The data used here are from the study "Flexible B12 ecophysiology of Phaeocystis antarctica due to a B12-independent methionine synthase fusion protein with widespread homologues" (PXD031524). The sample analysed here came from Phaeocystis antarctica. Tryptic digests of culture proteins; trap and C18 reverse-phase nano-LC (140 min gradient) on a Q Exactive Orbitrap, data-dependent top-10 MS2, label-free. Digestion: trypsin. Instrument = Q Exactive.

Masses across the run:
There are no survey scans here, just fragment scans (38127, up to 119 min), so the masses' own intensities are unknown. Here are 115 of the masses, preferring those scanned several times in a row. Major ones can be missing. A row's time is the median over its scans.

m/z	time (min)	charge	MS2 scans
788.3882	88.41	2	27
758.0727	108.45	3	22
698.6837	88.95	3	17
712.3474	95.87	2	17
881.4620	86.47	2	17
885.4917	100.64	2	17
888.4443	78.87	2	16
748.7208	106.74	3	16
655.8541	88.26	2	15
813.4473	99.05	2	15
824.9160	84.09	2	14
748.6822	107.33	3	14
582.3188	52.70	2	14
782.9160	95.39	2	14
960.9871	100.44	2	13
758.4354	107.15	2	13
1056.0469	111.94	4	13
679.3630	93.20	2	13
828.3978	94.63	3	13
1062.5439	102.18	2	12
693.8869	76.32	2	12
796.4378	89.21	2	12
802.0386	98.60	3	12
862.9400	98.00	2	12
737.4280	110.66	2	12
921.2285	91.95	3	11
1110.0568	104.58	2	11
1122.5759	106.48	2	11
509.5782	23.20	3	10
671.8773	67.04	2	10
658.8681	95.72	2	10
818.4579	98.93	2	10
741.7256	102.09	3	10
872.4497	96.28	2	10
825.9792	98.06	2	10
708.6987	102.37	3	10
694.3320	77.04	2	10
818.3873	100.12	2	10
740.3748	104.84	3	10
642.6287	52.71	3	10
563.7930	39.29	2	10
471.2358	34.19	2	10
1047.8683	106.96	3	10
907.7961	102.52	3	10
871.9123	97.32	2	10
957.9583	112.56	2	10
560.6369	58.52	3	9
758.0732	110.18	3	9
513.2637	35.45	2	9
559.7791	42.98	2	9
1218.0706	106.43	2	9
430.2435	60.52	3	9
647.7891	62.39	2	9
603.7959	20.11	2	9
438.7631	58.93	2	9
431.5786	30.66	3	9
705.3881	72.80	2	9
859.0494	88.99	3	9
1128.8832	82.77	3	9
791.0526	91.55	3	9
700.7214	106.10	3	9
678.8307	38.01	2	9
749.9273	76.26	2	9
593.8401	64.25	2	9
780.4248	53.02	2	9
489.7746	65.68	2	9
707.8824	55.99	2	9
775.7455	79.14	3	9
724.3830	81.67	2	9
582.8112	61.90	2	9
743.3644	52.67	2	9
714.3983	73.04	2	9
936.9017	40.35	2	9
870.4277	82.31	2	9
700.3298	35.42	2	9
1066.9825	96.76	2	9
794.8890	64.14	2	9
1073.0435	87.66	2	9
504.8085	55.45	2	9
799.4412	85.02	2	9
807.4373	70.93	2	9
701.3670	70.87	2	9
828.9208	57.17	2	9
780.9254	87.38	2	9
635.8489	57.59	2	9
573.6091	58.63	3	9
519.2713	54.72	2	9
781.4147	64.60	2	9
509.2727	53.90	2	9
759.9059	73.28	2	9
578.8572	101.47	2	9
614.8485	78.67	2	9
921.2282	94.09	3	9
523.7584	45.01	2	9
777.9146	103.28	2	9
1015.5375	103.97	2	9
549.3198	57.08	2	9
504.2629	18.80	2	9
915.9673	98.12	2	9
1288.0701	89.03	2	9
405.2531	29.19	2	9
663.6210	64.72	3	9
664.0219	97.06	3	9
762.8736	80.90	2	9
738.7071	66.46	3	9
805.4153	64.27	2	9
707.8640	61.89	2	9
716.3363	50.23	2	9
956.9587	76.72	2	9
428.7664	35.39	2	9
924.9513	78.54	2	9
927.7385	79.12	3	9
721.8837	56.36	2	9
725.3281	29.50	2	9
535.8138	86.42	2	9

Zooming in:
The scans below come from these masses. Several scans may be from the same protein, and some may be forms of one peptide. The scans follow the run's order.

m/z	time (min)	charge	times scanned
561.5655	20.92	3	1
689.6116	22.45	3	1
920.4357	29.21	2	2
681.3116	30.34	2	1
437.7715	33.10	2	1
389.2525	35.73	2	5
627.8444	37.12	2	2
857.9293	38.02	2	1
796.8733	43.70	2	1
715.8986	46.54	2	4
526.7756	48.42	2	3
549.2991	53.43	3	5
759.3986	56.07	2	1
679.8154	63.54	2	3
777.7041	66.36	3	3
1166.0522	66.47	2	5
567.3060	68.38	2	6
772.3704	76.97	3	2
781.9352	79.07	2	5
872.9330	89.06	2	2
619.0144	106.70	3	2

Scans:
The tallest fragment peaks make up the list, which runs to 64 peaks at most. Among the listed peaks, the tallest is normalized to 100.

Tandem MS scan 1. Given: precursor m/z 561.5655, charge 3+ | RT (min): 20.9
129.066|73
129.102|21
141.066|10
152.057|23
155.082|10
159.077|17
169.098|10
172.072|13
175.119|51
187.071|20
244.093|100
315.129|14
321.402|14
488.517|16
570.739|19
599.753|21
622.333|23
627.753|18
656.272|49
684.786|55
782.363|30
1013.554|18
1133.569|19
Peak assignments: 129.066 is b2, 159.077 is internal AD-CO, 172.072 is internal GGG, 175.119 is y1, 187.071 is internal AD, 244.093 is b3, 315.129 is b4, 570.739 is y10^2, 622.333 is y5, 627.753 is y12^2, 656.272 is y13^2, 684.786 is y14^2, 782.363 is y6
Suggested sequence: GADAGGGGGGDEC(cam)GDFKR (secure)

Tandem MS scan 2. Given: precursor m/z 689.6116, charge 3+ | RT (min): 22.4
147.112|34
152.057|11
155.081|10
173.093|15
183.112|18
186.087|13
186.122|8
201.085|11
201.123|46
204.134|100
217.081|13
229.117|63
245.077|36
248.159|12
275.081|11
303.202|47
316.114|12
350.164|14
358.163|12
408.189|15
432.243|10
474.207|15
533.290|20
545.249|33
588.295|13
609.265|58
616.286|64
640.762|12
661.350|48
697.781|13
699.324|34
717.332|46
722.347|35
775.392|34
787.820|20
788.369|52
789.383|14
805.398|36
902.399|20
Peak assignments: 147.112 is y1, 201.123 is a2, 229.117 is b2, 248.159 is y2, 316.114 is internal DEA, 358.163 is b3, 408.189 is y3, 609.265 is y5, 640.762 is y10^2, 697.781 is y11^2, 722.347 is y6
Suggested sequence: LDEAEDNM(ox)NC(cam)HLSNC(cam)TK (secure)

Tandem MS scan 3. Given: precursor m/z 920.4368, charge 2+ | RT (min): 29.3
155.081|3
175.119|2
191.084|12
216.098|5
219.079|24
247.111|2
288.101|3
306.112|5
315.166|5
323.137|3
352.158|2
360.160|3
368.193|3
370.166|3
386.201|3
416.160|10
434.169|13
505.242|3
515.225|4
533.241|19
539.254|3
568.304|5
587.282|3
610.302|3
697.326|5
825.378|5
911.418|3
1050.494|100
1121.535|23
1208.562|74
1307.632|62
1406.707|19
Peak assignments: 155.081 is b2-CH4SO, 175.119 is y1, 191.084 is a2, 216.098 is internal SQ, 219.079 is b2, 288.101 is b3-H2O, 306.112 is b3, 315.166 is internal SQV, 386.201 is internal ASQV, 416.160 is b4-H2O, 434.169 is b4, 505.242 is a5, 515.225 is b5-H2O, 533.241 is b5, 539.254 is y5, 610.302 is y6, 697.326 is y7, 825.378 is y9, 911.418 is parent-H2O^2, 1050.494 is y11, 1121.535 is y12, 1208.562 is y13, 1307.632 is y14, 1406.707 is y15
Suggested sequence: M(ox)ASQVVSAPQGASAGGYSR (secure)

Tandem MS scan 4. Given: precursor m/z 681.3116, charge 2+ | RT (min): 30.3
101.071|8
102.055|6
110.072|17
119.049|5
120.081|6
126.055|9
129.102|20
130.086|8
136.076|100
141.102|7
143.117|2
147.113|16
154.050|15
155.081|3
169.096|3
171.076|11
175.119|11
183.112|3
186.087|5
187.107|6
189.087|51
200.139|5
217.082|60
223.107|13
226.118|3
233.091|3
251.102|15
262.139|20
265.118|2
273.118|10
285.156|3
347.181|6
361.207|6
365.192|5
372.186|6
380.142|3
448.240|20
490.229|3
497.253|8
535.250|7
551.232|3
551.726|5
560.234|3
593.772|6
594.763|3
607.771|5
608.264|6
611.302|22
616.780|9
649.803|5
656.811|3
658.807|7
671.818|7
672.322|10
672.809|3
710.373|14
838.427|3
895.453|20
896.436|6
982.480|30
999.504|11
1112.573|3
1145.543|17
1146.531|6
Peak assignments: 101.071 is immonium Q, 102.055 is immonium E, 129.102 is y1-H2O, 130.086 is y1-NH3, 136.076 is immonium Y, 147.113 is y1, 169.096 is internal SV-H2O, 186.087 is internal GQ, 187.107 is internal SV, 189.087 is a2, 217.082 is b2, 223.107 is internal YS-CO, 233.091 is internal YS-H2O, 251.102 is internal YS, 262.139 is y2, 273.118 is internal SGQ, 285.156 is internal GQV, 361.207 is y3, 372.186 is internal SGQV, 380.142 is b3, 448.240 is y4, 611.302 is y5, 710.373 is y6, 838.427 is y7, 895.453 is y8, 982.480 is y9, 1145.543 is y10
Suggested sequence: SEYSGQVYSVDK (secure)

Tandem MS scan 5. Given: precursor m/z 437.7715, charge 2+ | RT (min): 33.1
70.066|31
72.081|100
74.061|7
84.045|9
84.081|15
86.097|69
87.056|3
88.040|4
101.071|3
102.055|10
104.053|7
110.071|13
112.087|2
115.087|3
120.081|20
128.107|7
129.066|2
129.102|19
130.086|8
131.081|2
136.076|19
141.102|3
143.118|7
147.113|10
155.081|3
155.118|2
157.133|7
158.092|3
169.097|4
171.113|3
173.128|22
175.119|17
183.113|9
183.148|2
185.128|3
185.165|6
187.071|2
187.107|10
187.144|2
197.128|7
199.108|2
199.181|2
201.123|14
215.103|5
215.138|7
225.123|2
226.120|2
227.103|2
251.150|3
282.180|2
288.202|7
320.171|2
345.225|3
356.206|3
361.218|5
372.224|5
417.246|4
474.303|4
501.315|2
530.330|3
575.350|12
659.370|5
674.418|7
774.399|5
Peak assignments: 72.081 is immonium V, 74.061 is immonium T, 86.097 is immonium L/I, 112.087 is immonium R-NH3, 158.092 is y1-NH3, 169.097 is internal VS-H2O, 173.128 is a2, 175.119 is y1, 183.113 is b2-H2O, 187.107 is internal VS, 187.144 is internal TI-CO, 197.128 is internal TI-H2O, 201.123 is b2, 215.138 is internal TI, 282.180 is b3-H2O, 361.218 is y3, 474.303 is y4, 575.350 is y5, 674.418 is y6
Suggested sequence: VTVTIVSR (secure)

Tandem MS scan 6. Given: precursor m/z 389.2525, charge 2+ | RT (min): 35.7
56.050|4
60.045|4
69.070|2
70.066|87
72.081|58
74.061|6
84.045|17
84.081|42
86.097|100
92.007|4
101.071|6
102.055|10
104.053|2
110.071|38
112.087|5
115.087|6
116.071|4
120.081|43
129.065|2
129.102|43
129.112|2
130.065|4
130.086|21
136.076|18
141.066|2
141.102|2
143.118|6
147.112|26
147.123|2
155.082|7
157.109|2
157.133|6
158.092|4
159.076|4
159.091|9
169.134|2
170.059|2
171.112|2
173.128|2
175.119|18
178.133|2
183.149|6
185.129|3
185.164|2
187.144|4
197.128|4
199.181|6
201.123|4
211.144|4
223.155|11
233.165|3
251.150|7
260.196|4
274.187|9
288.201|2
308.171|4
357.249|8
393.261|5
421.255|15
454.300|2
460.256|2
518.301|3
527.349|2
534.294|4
Peak assignments: 70.066 is immonium P, 84.081 is immonium K-NH3, 86.097 is immonium L/I, 110.071 is immonium H, 129.102 is y1-H2O, 130.086 is y1-NH3, 143.118 is internal IG-CO, 147.112 is y1, 171.112 is internal IG, 183.149 is internal IP-CO, 211.144 is internal IP, 223.155 is a2, 251.150 is b2, 260.196 is y2, 308.171 is b3, 357.249 is y3, 393.261 is a4, 421.255 is b4, 527.349 is y5
Suggested sequence: HIGIPIK (probable)

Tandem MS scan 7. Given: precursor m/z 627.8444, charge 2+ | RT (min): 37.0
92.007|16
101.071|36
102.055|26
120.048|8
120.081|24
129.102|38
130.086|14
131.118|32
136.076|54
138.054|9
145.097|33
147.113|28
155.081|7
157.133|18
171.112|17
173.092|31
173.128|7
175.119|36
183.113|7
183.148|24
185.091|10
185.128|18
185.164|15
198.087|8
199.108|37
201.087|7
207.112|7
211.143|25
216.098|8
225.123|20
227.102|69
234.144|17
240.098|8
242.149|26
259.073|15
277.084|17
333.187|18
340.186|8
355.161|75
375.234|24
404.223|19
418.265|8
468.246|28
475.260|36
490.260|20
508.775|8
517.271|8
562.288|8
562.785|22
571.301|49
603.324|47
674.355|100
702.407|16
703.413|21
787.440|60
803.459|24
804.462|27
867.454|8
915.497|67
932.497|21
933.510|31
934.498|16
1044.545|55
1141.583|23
Peak assignments: 101.071 is immonium Q, 102.055 is immonium E, 175.119 is y1, 183.148 is a2, 211.143 is b2, 333.187 is y3, 340.186 is b3, 355.161 is internal PEQ, 404.223 is y4, 468.246 is b4, 475.260 is y5, 562.288 is y11-H2O^2, 562.785 is y11-NH3^2, 571.301 is y11^2, 603.324 is y6, 674.355 is y7, 787.440 is y8, 915.497 is y9, 1044.545 is y10, 1141.583 is y11
Suggested sequence: IPEQLAQAAGTR (secure)

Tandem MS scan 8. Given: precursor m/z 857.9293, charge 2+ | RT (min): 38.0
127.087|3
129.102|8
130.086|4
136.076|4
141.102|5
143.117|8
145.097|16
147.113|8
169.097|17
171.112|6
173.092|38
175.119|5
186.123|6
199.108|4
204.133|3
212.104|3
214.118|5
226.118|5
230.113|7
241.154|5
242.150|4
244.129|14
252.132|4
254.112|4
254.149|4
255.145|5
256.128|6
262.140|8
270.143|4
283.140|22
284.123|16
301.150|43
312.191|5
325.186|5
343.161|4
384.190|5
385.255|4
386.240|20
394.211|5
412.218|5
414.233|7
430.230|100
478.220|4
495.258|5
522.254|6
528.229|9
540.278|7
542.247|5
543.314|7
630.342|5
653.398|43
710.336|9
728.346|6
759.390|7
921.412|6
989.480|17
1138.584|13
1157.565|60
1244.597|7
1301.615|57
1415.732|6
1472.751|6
Peak assignments: 129.102 is y1-H2O, 130.086 is y1-NH3, 141.102 is internal PA-CO, 143.117 is internal GI-CO, 145.097 is a2, 147.113 is y1, 169.097 is internal PA, 171.112 is internal GI, 173.092 is b2, 226.118 is b3-H2O, 242.150 is internal AGI, 244.129 is b3, 252.132 is internal PAT-H2O, 256.128 is internal SPA, 262.140 is y2, 270.143 is internal PAT, 283.140 is b4-H2O, 284.123 is internal PAD, 301.150 is b4, 386.240 is a5, 412.218 is y4-H2O, 414.233 is b5, 430.230 is y4, 528.229 is internal PATEE, 540.278 is b7-H2O, 543.314 is y5, 630.342 is y6, 759.390 is y7, 989.480 is y9, 1157.565 is y11, 1244.597 is y12, 1301.615 is y13
Suggested sequence: TAAGIGSPATEESLPADK (secure)

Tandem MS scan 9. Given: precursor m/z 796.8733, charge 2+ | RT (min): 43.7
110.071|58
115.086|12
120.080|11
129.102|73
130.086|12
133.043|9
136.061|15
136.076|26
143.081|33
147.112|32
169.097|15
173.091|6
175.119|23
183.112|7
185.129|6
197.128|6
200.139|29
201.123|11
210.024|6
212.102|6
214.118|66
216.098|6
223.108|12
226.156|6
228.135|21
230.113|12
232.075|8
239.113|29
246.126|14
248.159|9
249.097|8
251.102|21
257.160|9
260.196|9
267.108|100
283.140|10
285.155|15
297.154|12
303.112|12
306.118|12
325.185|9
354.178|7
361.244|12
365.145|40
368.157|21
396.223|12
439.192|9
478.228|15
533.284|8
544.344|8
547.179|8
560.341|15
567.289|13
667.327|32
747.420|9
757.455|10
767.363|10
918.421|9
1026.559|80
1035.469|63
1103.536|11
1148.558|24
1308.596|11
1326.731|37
Peak assignments: 115.086 is a2, 129.102 is y1-H2O, 130.086 is y1-NH3, 133.043 is immonium C(cam), 143.081 is b2, 147.112 is y1, 214.118 is b3, 248.159 is y2, 257.160 is a4, 285.155 is b4, 303.112 is internal AAC(cam), 361.244 is y3, 560.341 is y5, 1035.469 is y9, 1148.558 is y10, 1308.596 is y11
Suggested sequence: AAAAC(cam)LGC(cam)EEAQLTK (secure)

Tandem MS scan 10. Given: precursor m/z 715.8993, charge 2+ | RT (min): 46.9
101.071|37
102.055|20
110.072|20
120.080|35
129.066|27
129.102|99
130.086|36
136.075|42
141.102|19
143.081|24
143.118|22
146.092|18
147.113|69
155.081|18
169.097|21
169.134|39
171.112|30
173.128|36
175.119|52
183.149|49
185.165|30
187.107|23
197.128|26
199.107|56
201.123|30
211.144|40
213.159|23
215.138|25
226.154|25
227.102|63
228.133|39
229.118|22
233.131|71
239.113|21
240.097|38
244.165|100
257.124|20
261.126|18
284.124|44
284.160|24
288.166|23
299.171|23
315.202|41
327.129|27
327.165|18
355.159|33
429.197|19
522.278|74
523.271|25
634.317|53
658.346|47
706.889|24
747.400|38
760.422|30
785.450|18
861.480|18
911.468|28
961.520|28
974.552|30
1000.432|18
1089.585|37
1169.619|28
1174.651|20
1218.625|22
Peak assignments: 101.071 is immonium Q, 102.055 is immonium E, 129.102 is y1-H2O, 130.086 is y1-NH3, 147.113 is y1, 183.149 is a2, 211.144 is b2, 634.317 is y6, 658.346 is y13^2, 747.400 is y7, 961.520 is y9, 1089.585 is y11, 1218.625 is y12
Suggested sequence: LPEGATLLSNTGQK picked at isotope +2 (probable); alternatively QQSITISGASTLPK (outside chance)

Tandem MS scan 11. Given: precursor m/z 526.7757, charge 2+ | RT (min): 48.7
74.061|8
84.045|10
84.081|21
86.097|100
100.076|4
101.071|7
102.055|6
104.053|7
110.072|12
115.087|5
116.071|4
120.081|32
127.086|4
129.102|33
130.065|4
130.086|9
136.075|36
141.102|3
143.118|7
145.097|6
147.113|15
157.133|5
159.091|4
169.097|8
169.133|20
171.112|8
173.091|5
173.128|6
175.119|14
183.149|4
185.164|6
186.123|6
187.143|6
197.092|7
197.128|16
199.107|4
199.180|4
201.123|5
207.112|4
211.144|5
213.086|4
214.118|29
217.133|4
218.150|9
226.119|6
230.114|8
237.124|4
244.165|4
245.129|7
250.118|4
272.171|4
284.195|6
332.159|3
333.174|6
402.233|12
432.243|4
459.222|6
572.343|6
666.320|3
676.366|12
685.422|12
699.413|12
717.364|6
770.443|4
Peak assignments: 84.081 is immonium K-NH3, 120.081 is immonium F, 129.102 is y1-H2O, 130.086 is y1-NH3, 136.075 is immonium Y, 147.113 is y1, 186.123 is a2, 197.092 is b2-NH3, 201.123 is y2-NH3, 214.118 is b2, 218.150 is y2, 333.174 is y3, 432.243 is y4, 459.222 is internal PFVD, 676.366 is y6
Suggested sequence: VNYPFVDAK (secure)

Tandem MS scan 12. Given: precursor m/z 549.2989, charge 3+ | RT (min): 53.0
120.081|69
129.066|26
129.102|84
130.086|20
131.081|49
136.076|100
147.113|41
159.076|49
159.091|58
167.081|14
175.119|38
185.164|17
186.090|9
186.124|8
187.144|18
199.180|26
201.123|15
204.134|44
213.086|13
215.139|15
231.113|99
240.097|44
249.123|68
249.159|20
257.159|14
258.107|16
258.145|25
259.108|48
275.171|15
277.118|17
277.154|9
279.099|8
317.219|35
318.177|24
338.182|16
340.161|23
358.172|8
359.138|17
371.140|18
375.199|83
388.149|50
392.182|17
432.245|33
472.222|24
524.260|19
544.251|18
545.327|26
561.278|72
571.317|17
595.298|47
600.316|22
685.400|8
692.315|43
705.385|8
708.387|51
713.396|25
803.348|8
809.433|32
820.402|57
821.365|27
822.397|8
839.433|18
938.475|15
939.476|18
Peak assignments: 129.102 is y1-H2O, 130.086 is y1-NH3, 147.113 is y1, 257.159 is y2-H2O, 258.145 is y2-NH3, 275.171 is y2, 600.316 is b5, 685.400 is a6, 713.396 is b6, 820.402 is y7
Suggested sequence: KLPTC(cam)LIDETTVQK (probable)

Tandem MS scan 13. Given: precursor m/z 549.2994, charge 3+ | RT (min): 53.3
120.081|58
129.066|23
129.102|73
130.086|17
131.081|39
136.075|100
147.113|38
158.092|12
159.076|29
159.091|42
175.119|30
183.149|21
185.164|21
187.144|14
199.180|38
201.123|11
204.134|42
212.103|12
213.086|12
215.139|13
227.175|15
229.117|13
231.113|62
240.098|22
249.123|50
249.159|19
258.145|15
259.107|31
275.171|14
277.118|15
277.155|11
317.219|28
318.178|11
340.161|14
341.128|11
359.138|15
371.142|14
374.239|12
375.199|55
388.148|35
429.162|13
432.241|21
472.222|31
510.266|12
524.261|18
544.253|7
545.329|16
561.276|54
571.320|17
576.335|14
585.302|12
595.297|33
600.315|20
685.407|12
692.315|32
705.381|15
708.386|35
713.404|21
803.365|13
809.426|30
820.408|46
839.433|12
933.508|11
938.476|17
Same precursor as scan 12 and at about the same time. Shared peaks include that scan's b5, b6, y1, y2 and y7.
Peak assignments: 129.102 is y1-H2O, 130.086 is y1-NH3, 147.113 is y1, 258.145 is y2-NH3, 275.171 is y2, 374.239 is y3, 576.335 is y5, 595.297 is y10-NH3^2, 600.315 is b5, 685.407 is a6, 705.381 is y6, 713.404 is b6, 803.365 is y7-NH3, 820.408 is y7
Suggested sequence: KLPTC(cam)LIDETTVQK (secure)

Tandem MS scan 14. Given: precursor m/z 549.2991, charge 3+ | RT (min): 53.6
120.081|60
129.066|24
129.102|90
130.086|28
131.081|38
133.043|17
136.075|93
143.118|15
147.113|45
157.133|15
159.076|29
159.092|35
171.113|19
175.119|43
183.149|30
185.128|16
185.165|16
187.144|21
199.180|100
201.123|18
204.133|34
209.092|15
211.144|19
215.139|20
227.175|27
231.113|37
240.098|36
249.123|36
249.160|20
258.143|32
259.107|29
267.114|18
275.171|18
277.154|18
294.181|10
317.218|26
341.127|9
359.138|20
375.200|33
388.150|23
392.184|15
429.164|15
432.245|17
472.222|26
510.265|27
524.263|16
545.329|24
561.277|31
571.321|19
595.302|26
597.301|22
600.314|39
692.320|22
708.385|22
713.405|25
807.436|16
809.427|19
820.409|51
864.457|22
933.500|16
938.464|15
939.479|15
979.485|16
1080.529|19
Peak assignments: 129.102 is y1-H2O, 130.086 is y1-NH3, 147.113 is y1, 199.180 is a2, 227.175 is b2, 258.143 is y2-H2O, 510.265 is y4, 597.301 is y5, 807.436 is y7, 864.457 is y8, 979.485 is y9, 1080.529 is y10
Suggested sequence: LIEPLTDGPISPHEK (secure)

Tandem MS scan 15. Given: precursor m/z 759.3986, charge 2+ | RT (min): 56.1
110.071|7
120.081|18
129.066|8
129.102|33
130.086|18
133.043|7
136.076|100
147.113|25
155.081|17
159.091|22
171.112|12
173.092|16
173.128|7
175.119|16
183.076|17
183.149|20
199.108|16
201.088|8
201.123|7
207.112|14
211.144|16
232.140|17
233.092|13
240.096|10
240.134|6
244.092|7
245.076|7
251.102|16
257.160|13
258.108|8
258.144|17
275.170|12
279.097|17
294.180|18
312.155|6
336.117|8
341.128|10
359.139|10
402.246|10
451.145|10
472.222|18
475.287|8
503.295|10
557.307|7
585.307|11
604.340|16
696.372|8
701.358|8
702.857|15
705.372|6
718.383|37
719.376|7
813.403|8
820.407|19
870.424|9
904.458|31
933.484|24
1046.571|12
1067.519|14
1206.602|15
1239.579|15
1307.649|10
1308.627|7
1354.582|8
Relative to scan 12, the neutral mass is about 128.09 Da lighter. Recurring here: scan 12's y1, y2 and y7. Moved by the same mass: that scan's b5 to 472.222 (b4 here), b6 to 585.307 (b5 here).
Peak assignments: 129.102 is y1-H2O, 130.086 is y1-NH3, 133.043 is immonium C(cam), 147.113 is y1, 183.149 is a2, 211.144 is b2, 257.160 is y2-H2O, 258.144 is y2-NH3, 275.170 is y2, 294.180 is b3-H2O, 341.128 is internal PTC(cam)-H2O, 359.139 is internal PTC(cam), 472.222 is b4, 475.287 is y4, 557.307 is a5, 585.307 is b5, 702.857 is y12^2, 705.372 is y6, 820.407 is y7, 933.484 is y8, 1046.571 is y9, 1206.602 is y10, 1307.649 is y11
Suggested sequence: LPTC(cam)LIDETTVQK (secure)

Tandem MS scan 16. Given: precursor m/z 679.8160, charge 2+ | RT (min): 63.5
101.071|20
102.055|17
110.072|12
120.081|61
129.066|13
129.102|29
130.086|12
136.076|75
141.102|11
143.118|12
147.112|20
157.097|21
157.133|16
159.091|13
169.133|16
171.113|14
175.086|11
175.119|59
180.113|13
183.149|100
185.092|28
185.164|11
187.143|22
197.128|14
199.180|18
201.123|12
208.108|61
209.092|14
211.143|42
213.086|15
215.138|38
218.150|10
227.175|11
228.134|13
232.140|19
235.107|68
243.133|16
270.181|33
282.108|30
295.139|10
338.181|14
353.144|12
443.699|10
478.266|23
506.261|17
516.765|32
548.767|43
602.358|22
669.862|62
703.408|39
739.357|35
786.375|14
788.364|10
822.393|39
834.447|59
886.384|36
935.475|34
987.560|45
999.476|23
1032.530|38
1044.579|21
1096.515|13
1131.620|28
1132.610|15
Peak assignments: 101.071 is immonium Q, 120.081 is immonium F, 136.076 is immonium Y, 175.119 is y1, 235.107 is a2, 338.181 is y2, 443.699 is y6^2, 516.765 is y8-CH4SO^2, 548.767 is y8^2, 739.357 is y5, 822.393 is y6-CH4SO, 886.384 is y6, 935.475 is y7-CH4SO, 999.476 is y7, 1032.530 is y8-CH4SO, 1096.515 is y8
Suggested sequence: DFPLM(ox)C(cam)QIYR (secure)

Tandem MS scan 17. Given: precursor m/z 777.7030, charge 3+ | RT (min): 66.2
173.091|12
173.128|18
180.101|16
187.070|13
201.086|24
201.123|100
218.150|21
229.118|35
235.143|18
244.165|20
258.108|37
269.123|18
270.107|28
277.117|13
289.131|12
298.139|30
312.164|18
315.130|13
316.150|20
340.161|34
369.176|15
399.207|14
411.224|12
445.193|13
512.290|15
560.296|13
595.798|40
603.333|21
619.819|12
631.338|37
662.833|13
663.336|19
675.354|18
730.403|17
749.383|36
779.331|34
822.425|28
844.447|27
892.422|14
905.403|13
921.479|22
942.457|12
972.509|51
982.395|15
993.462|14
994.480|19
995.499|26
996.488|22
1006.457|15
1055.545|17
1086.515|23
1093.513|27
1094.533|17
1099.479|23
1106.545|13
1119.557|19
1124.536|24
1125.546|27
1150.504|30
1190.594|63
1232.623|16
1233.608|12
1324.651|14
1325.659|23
Peak assignments: 201.123 is y2-NH3, 218.150 is y2, 269.123 is b3, 312.164 is a4, 315.130 is internal ANE, 340.161 is b4, 560.296 is y5, 631.338 is y6, 730.403 is y7, 844.447 is y8, 972.509 is y10, 982.395 is b10-H2O, 996.488 is y19^2, 1055.545 is y11-CH4SO, 1099.479 is b11, 1119.557 is y11, 1232.623 is y12
Suggested sequence: GPNAPDVDM(ox)SVLM(ox)GANVANEVAK (probable)

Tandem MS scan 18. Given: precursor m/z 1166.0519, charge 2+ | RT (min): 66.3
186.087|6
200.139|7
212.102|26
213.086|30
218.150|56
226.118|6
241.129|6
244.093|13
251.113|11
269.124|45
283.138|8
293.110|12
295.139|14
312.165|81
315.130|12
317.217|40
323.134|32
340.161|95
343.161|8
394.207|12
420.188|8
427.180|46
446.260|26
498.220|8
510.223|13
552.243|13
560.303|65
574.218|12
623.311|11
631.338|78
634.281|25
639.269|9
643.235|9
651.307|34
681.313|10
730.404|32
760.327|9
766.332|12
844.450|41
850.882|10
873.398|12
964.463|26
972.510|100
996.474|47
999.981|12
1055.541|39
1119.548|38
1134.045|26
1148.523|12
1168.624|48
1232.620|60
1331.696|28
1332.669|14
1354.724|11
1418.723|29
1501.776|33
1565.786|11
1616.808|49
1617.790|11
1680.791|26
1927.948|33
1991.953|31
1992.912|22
Same neutral mass as scan 17, in a different charge state and at about the same time. The peaks in common include that scan's y5, y6, y7, y8, y10, y11, y12 and y19^2.
Peak assignments: 186.087 is internal NA, 200.139 is y2-H2O, 212.102 is internal PN, 213.086 is internal PD, 218.150 is y2, 241.129 is a3, 244.093 is internal NE, 251.113 is b3-H2O, 269.124 is b3, 283.138 is internal PNA, 312.165 is a4, 315.130 is internal ANE, 317.217 is y3, 323.134 is b4-NH3, 340.161 is b4, 343.161 is internal NEV, 420.188 is b5-NH3, 427.180 is internal PDVD, 446.260 is y4, 552.243 is b6, 560.303 is y5, 574.218 is internal PDVDM(ox), 623.311 is a7, 631.338 is y6, 634.281 is b7-NH3, 651.307 is b7, 730.404 is y7, 766.332 is b8, 844.450 is y8, 972.510 is y10, 996.474 is y19^2, 1055.541 is y11-CH4SO, 1119.548 is y11, 1134.045 is parent-CH4SO^2, 1168.624 is y12-CH4SO, 1232.620 is y12, 1331.696 is y13, 1354.724 is y14-CH4SO, 1418.723 is y14, 1680.791 is y16, 1927.948 is y19-CH4SO, 1991.953 is y19
Suggested sequence: GPNAPDVDM(ox)SVLM(ox)GANVANEVAK (secure)

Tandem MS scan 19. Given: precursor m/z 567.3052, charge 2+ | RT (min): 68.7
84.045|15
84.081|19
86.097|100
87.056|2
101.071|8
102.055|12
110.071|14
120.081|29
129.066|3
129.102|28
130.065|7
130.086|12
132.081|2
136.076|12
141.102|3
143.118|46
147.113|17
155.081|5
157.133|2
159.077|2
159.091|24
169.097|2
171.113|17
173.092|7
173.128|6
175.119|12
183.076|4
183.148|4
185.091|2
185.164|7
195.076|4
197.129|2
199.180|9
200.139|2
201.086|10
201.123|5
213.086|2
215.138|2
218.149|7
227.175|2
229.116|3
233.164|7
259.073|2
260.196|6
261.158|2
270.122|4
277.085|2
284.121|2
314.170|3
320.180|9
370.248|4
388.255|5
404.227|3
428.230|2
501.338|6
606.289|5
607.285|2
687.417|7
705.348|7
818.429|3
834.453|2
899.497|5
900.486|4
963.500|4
Peak assignments: 84.045 is immonium E-H2O, 84.081 is immonium K-NH3, 86.097 is immonium L/I, 101.071 is immonium Q, 102.055 is immonium E, 129.102 is y1-H2O, 130.086 is y1-NH3, 143.118 is a2, 147.113 is y1, 159.091 is immonium W, 171.113 is b2, 201.123 is internal VE-CO, 229.116 is internal VE, 259.073 is internal EM(ox)-H2O, 260.196 is y2, 277.085 is internal EM(ox), 388.255 is y3, 428.230 is internal WLQ, 501.338 is y4, 687.417 is y5, 834.453 is y6, 899.497 is y7-CH4SO, 963.500 is y7
Suggested sequence: AVEM(ox)WLQIK (secure)

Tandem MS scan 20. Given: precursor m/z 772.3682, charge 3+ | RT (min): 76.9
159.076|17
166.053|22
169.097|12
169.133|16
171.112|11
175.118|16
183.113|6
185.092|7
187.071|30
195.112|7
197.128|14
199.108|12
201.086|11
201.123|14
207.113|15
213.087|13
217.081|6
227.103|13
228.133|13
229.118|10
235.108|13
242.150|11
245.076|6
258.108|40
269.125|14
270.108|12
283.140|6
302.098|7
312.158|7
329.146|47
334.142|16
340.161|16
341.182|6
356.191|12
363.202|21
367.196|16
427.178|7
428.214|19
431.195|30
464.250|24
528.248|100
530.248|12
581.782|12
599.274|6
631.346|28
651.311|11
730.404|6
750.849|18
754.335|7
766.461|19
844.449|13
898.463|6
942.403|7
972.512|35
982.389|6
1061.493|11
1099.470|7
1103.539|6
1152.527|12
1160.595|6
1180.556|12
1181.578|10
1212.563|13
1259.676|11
Relative to scan 17, the neutral mass is about 16.00 Da lighter. Shared peaks include scan 17's b3, b4, b11, y6, y7, y8 and y10. Shifted by that mass: that scan's y11 to 1103.539.
Peak assignments: 201.123 is y2-NH3, 269.125 is b3, 340.161 is b4, 631.346 is y6, 651.311 is b7, 730.404 is y7, 844.449 is y8, 898.463 is y9-NH3, 972.512 is y10, 982.389 is b10-H2O, 1099.470 is b11, 1103.539 is y11, 1212.563 is b12
Suggested sequence: GPNAPDVDM(ox)SVLMGANVANEVAK (probable)

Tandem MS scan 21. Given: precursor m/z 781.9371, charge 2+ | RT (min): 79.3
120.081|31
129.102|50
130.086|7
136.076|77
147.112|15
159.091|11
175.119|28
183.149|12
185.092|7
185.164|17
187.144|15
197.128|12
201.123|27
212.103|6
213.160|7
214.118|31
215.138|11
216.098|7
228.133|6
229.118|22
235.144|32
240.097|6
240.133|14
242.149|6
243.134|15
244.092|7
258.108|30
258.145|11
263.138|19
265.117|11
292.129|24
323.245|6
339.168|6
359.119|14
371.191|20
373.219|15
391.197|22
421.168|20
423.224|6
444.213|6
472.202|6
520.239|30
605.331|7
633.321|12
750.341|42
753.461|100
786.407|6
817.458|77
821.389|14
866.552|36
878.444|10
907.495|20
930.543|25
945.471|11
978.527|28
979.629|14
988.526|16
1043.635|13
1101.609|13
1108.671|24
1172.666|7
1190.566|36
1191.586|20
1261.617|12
Peak assignments: 136.076 is immonium Y, 175.119 is y1, 235.144 is a2, 263.138 is b2, 371.191 is internal QEI, 391.197 is b3, 421.168 is internal YQE, 520.239 is b4, 605.331 is a5, 633.321 is b5, 753.461 is y7-CH4SO, 817.458 is y7, 930.543 is y8, 979.629 is y9-CH4SO, 1043.635 is y9, 1108.671 is y10-CH4SO, 1172.666 is y10
Suggested sequence: VYQEIIPVSM(ox)LVR (secure)

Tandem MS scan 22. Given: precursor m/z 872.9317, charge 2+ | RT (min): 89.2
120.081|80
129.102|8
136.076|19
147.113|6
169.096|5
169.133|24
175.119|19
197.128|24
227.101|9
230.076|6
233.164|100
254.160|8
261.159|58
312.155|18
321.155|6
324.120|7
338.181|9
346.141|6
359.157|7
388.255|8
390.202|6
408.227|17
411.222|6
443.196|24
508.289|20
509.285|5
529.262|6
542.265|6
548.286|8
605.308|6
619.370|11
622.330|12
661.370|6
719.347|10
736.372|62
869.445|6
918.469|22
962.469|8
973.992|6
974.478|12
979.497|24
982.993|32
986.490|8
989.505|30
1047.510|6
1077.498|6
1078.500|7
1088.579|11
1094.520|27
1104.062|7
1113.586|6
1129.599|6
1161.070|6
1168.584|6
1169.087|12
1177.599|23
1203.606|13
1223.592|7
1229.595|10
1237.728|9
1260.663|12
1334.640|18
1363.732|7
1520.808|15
Peak assignments: 129.102 is y1-H2O, 147.113 is y1, 312.155 is b3, 388.255 is y4, 411.222 is b4, 542.265 is b5, 548.286 is y5, 661.370 is y6, 918.469 is y9, 989.505 is y10, 1088.579 is y11, 1203.606 is y12, 1334.640 is y13
Suggested sequence: VDPVMDVAGAELC(cam)GALK (secure)

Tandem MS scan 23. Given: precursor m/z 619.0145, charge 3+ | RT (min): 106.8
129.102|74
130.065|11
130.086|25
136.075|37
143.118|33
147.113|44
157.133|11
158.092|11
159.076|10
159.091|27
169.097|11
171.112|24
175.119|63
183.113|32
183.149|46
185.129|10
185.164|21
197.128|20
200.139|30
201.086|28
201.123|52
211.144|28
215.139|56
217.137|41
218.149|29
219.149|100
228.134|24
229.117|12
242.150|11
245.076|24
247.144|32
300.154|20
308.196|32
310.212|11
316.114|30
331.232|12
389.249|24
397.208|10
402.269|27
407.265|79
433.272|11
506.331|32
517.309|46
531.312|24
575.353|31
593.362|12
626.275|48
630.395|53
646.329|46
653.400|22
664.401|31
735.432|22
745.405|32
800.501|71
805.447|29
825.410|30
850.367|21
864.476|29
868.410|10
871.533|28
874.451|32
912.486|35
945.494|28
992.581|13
Peak assignments: 158.092 is y1-NH3, 175.119 is y1, 215.139 is a2, 389.249 is y3, 517.309 is y4, 630.395 is y5, 800.501 is y7, 805.447 is y15^2, 868.410 is b8, 871.533 is y8
Suggested sequence: ELPIGENDLAGLLQTIR picked at isotope +3 (secure)

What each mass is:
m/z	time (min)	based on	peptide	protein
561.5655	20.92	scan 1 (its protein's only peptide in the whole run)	GADAGGGGGGDEC(cam)GDFKR	C3H1-type domain-containing protein (A0A7S0EUY0) (rests on one peptide)
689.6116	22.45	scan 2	LDEAEDNM(ox)NC(cam)HLSNC(cam)TK	Small nuclear ribonucleoprotein Sm D3 (A0A7S0I635)
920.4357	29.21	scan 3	M(ox)ASQVVSAPQGASAGGYSR	Helicase C-terminal domain-containing protein (A0A7S0I0R0)
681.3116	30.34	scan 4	SEYSGQVYSVDK	rpoC2
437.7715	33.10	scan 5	VTVTIVSR	Large ribosomal subunit protein uL6 alpha-beta domain-containing protein (A0A7S0HTH0)
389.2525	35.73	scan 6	HIGIPIK	Small nuclear ribonucleoprotein Sm D3 (A0A7S0I635)
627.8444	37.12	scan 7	IPEQLAQAAGTR	Helicase C-terminal domain-containing protein (A0A7S0I0R0)
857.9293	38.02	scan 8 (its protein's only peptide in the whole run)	TAAGIGSPATEESLPADK	Uncharacterized protein (A0A7S0I5U2) (rests on one peptide)
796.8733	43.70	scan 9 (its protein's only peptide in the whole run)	AAAAC(cam)LGC(cam)EEAQLTK	Myosin motor domain-containing protein (A0A7S0DY32) (rests on one peptide)
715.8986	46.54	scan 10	LPEGATLLSNTGQK picked at isotope +2	rpoC2
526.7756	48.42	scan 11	VNYPFVDAK	UBC core domain-containing protein (A0A7S0ENE2)
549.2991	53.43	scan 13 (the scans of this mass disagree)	KLPTC(cam)LIDETTVQK	Proteasome subunit alpha type (A0A7S0EX38)
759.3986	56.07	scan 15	LPTC(cam)LIDETTVQK	Proteasome subunit alpha type (A0A7S0EX38)
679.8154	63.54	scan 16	DFPLM(ox)C(cam)QIYR	Glycerol-3-phosphate dehydrogenase [NAD(+)] (A0A7S0EYM2)
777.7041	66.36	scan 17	GPNAPDVDM(ox)SVLM(ox)GANVANEVAK	Glycerol-3-phosphate dehydrogenase [NAD(+)] (A0A7S0EYM2)
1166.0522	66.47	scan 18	GPNAPDVDM(ox)SVLM(ox)GANVANEVAK	Glycerol-3-phosphate dehydrogenase [NAD(+)] (A0A7S0EYM2)
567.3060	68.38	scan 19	AVEM(ox)WLQIK	Proteasome activator PA28 C-terminal domain-containing protein (A0A7S0DXZ5)
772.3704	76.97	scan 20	GPNAPDVDM(ox)SVLMGANVANEVAK	Glycerol-3-phosphate dehydrogenase [NAD(+)] (A0A7S0EYM2)
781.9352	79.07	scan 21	VYQEIIPVSM(ox)LVR	Proteasome subunit alpha type (A0A7S0EX38)
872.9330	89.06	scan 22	VDPVMDVAGAELC(cam)GALK	Glycerol-3-phosphate dehydrogenase [NAD(+)] (A0A7S0EYM2)
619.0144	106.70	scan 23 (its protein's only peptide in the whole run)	ELPIGENDLAGLLQTIR picked at isotope +3	UDP-glucose:glycoprotein glucosyltransferase (A0A7S0NGR9) (rests on one peptide)

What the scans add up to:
- Scans 2 and 6: 2 peptides of Small nuclear ribonucleoprotein Sm D3 (PANT1444_LOCUS21722, A0A7S0I635). These scans cover residues 35-41 and 65-81 of its 169 residues.
- Scans 3 and 7: 2 peptides of Helicase C-terminal domain-containing protein (PANT1444_LOCUS19030, A0A7S0I0R0). These scans cover residues 95-106 and 133-151 of its 260 residues.
- Scans 4, 10 and 14: 3 peptides of DNA-directed RNA polymerase (rpoC2, G9FID0). These scans cover residues 408-421, 931-942 and 1054-1068 of its 1275 residues.
- Scans 12, 13, 15 and 21: 3 peptides of Proteasome subunit alpha type (PANT1444_LOCUS12898, A0A7S0EX38). These scans cover residues 66-79 and 115-127 of its 250 residues.
- Scans 16, 17, 18, 20 and 22: 3 peptides of Glycerol-3-phosphate dehydrogenase [NAD(+)] (PANT1444_LOCUS14174, A0A7S0EYM2). These scans cover residues 169-191, 221-237 and 355-364 of its 380 residues.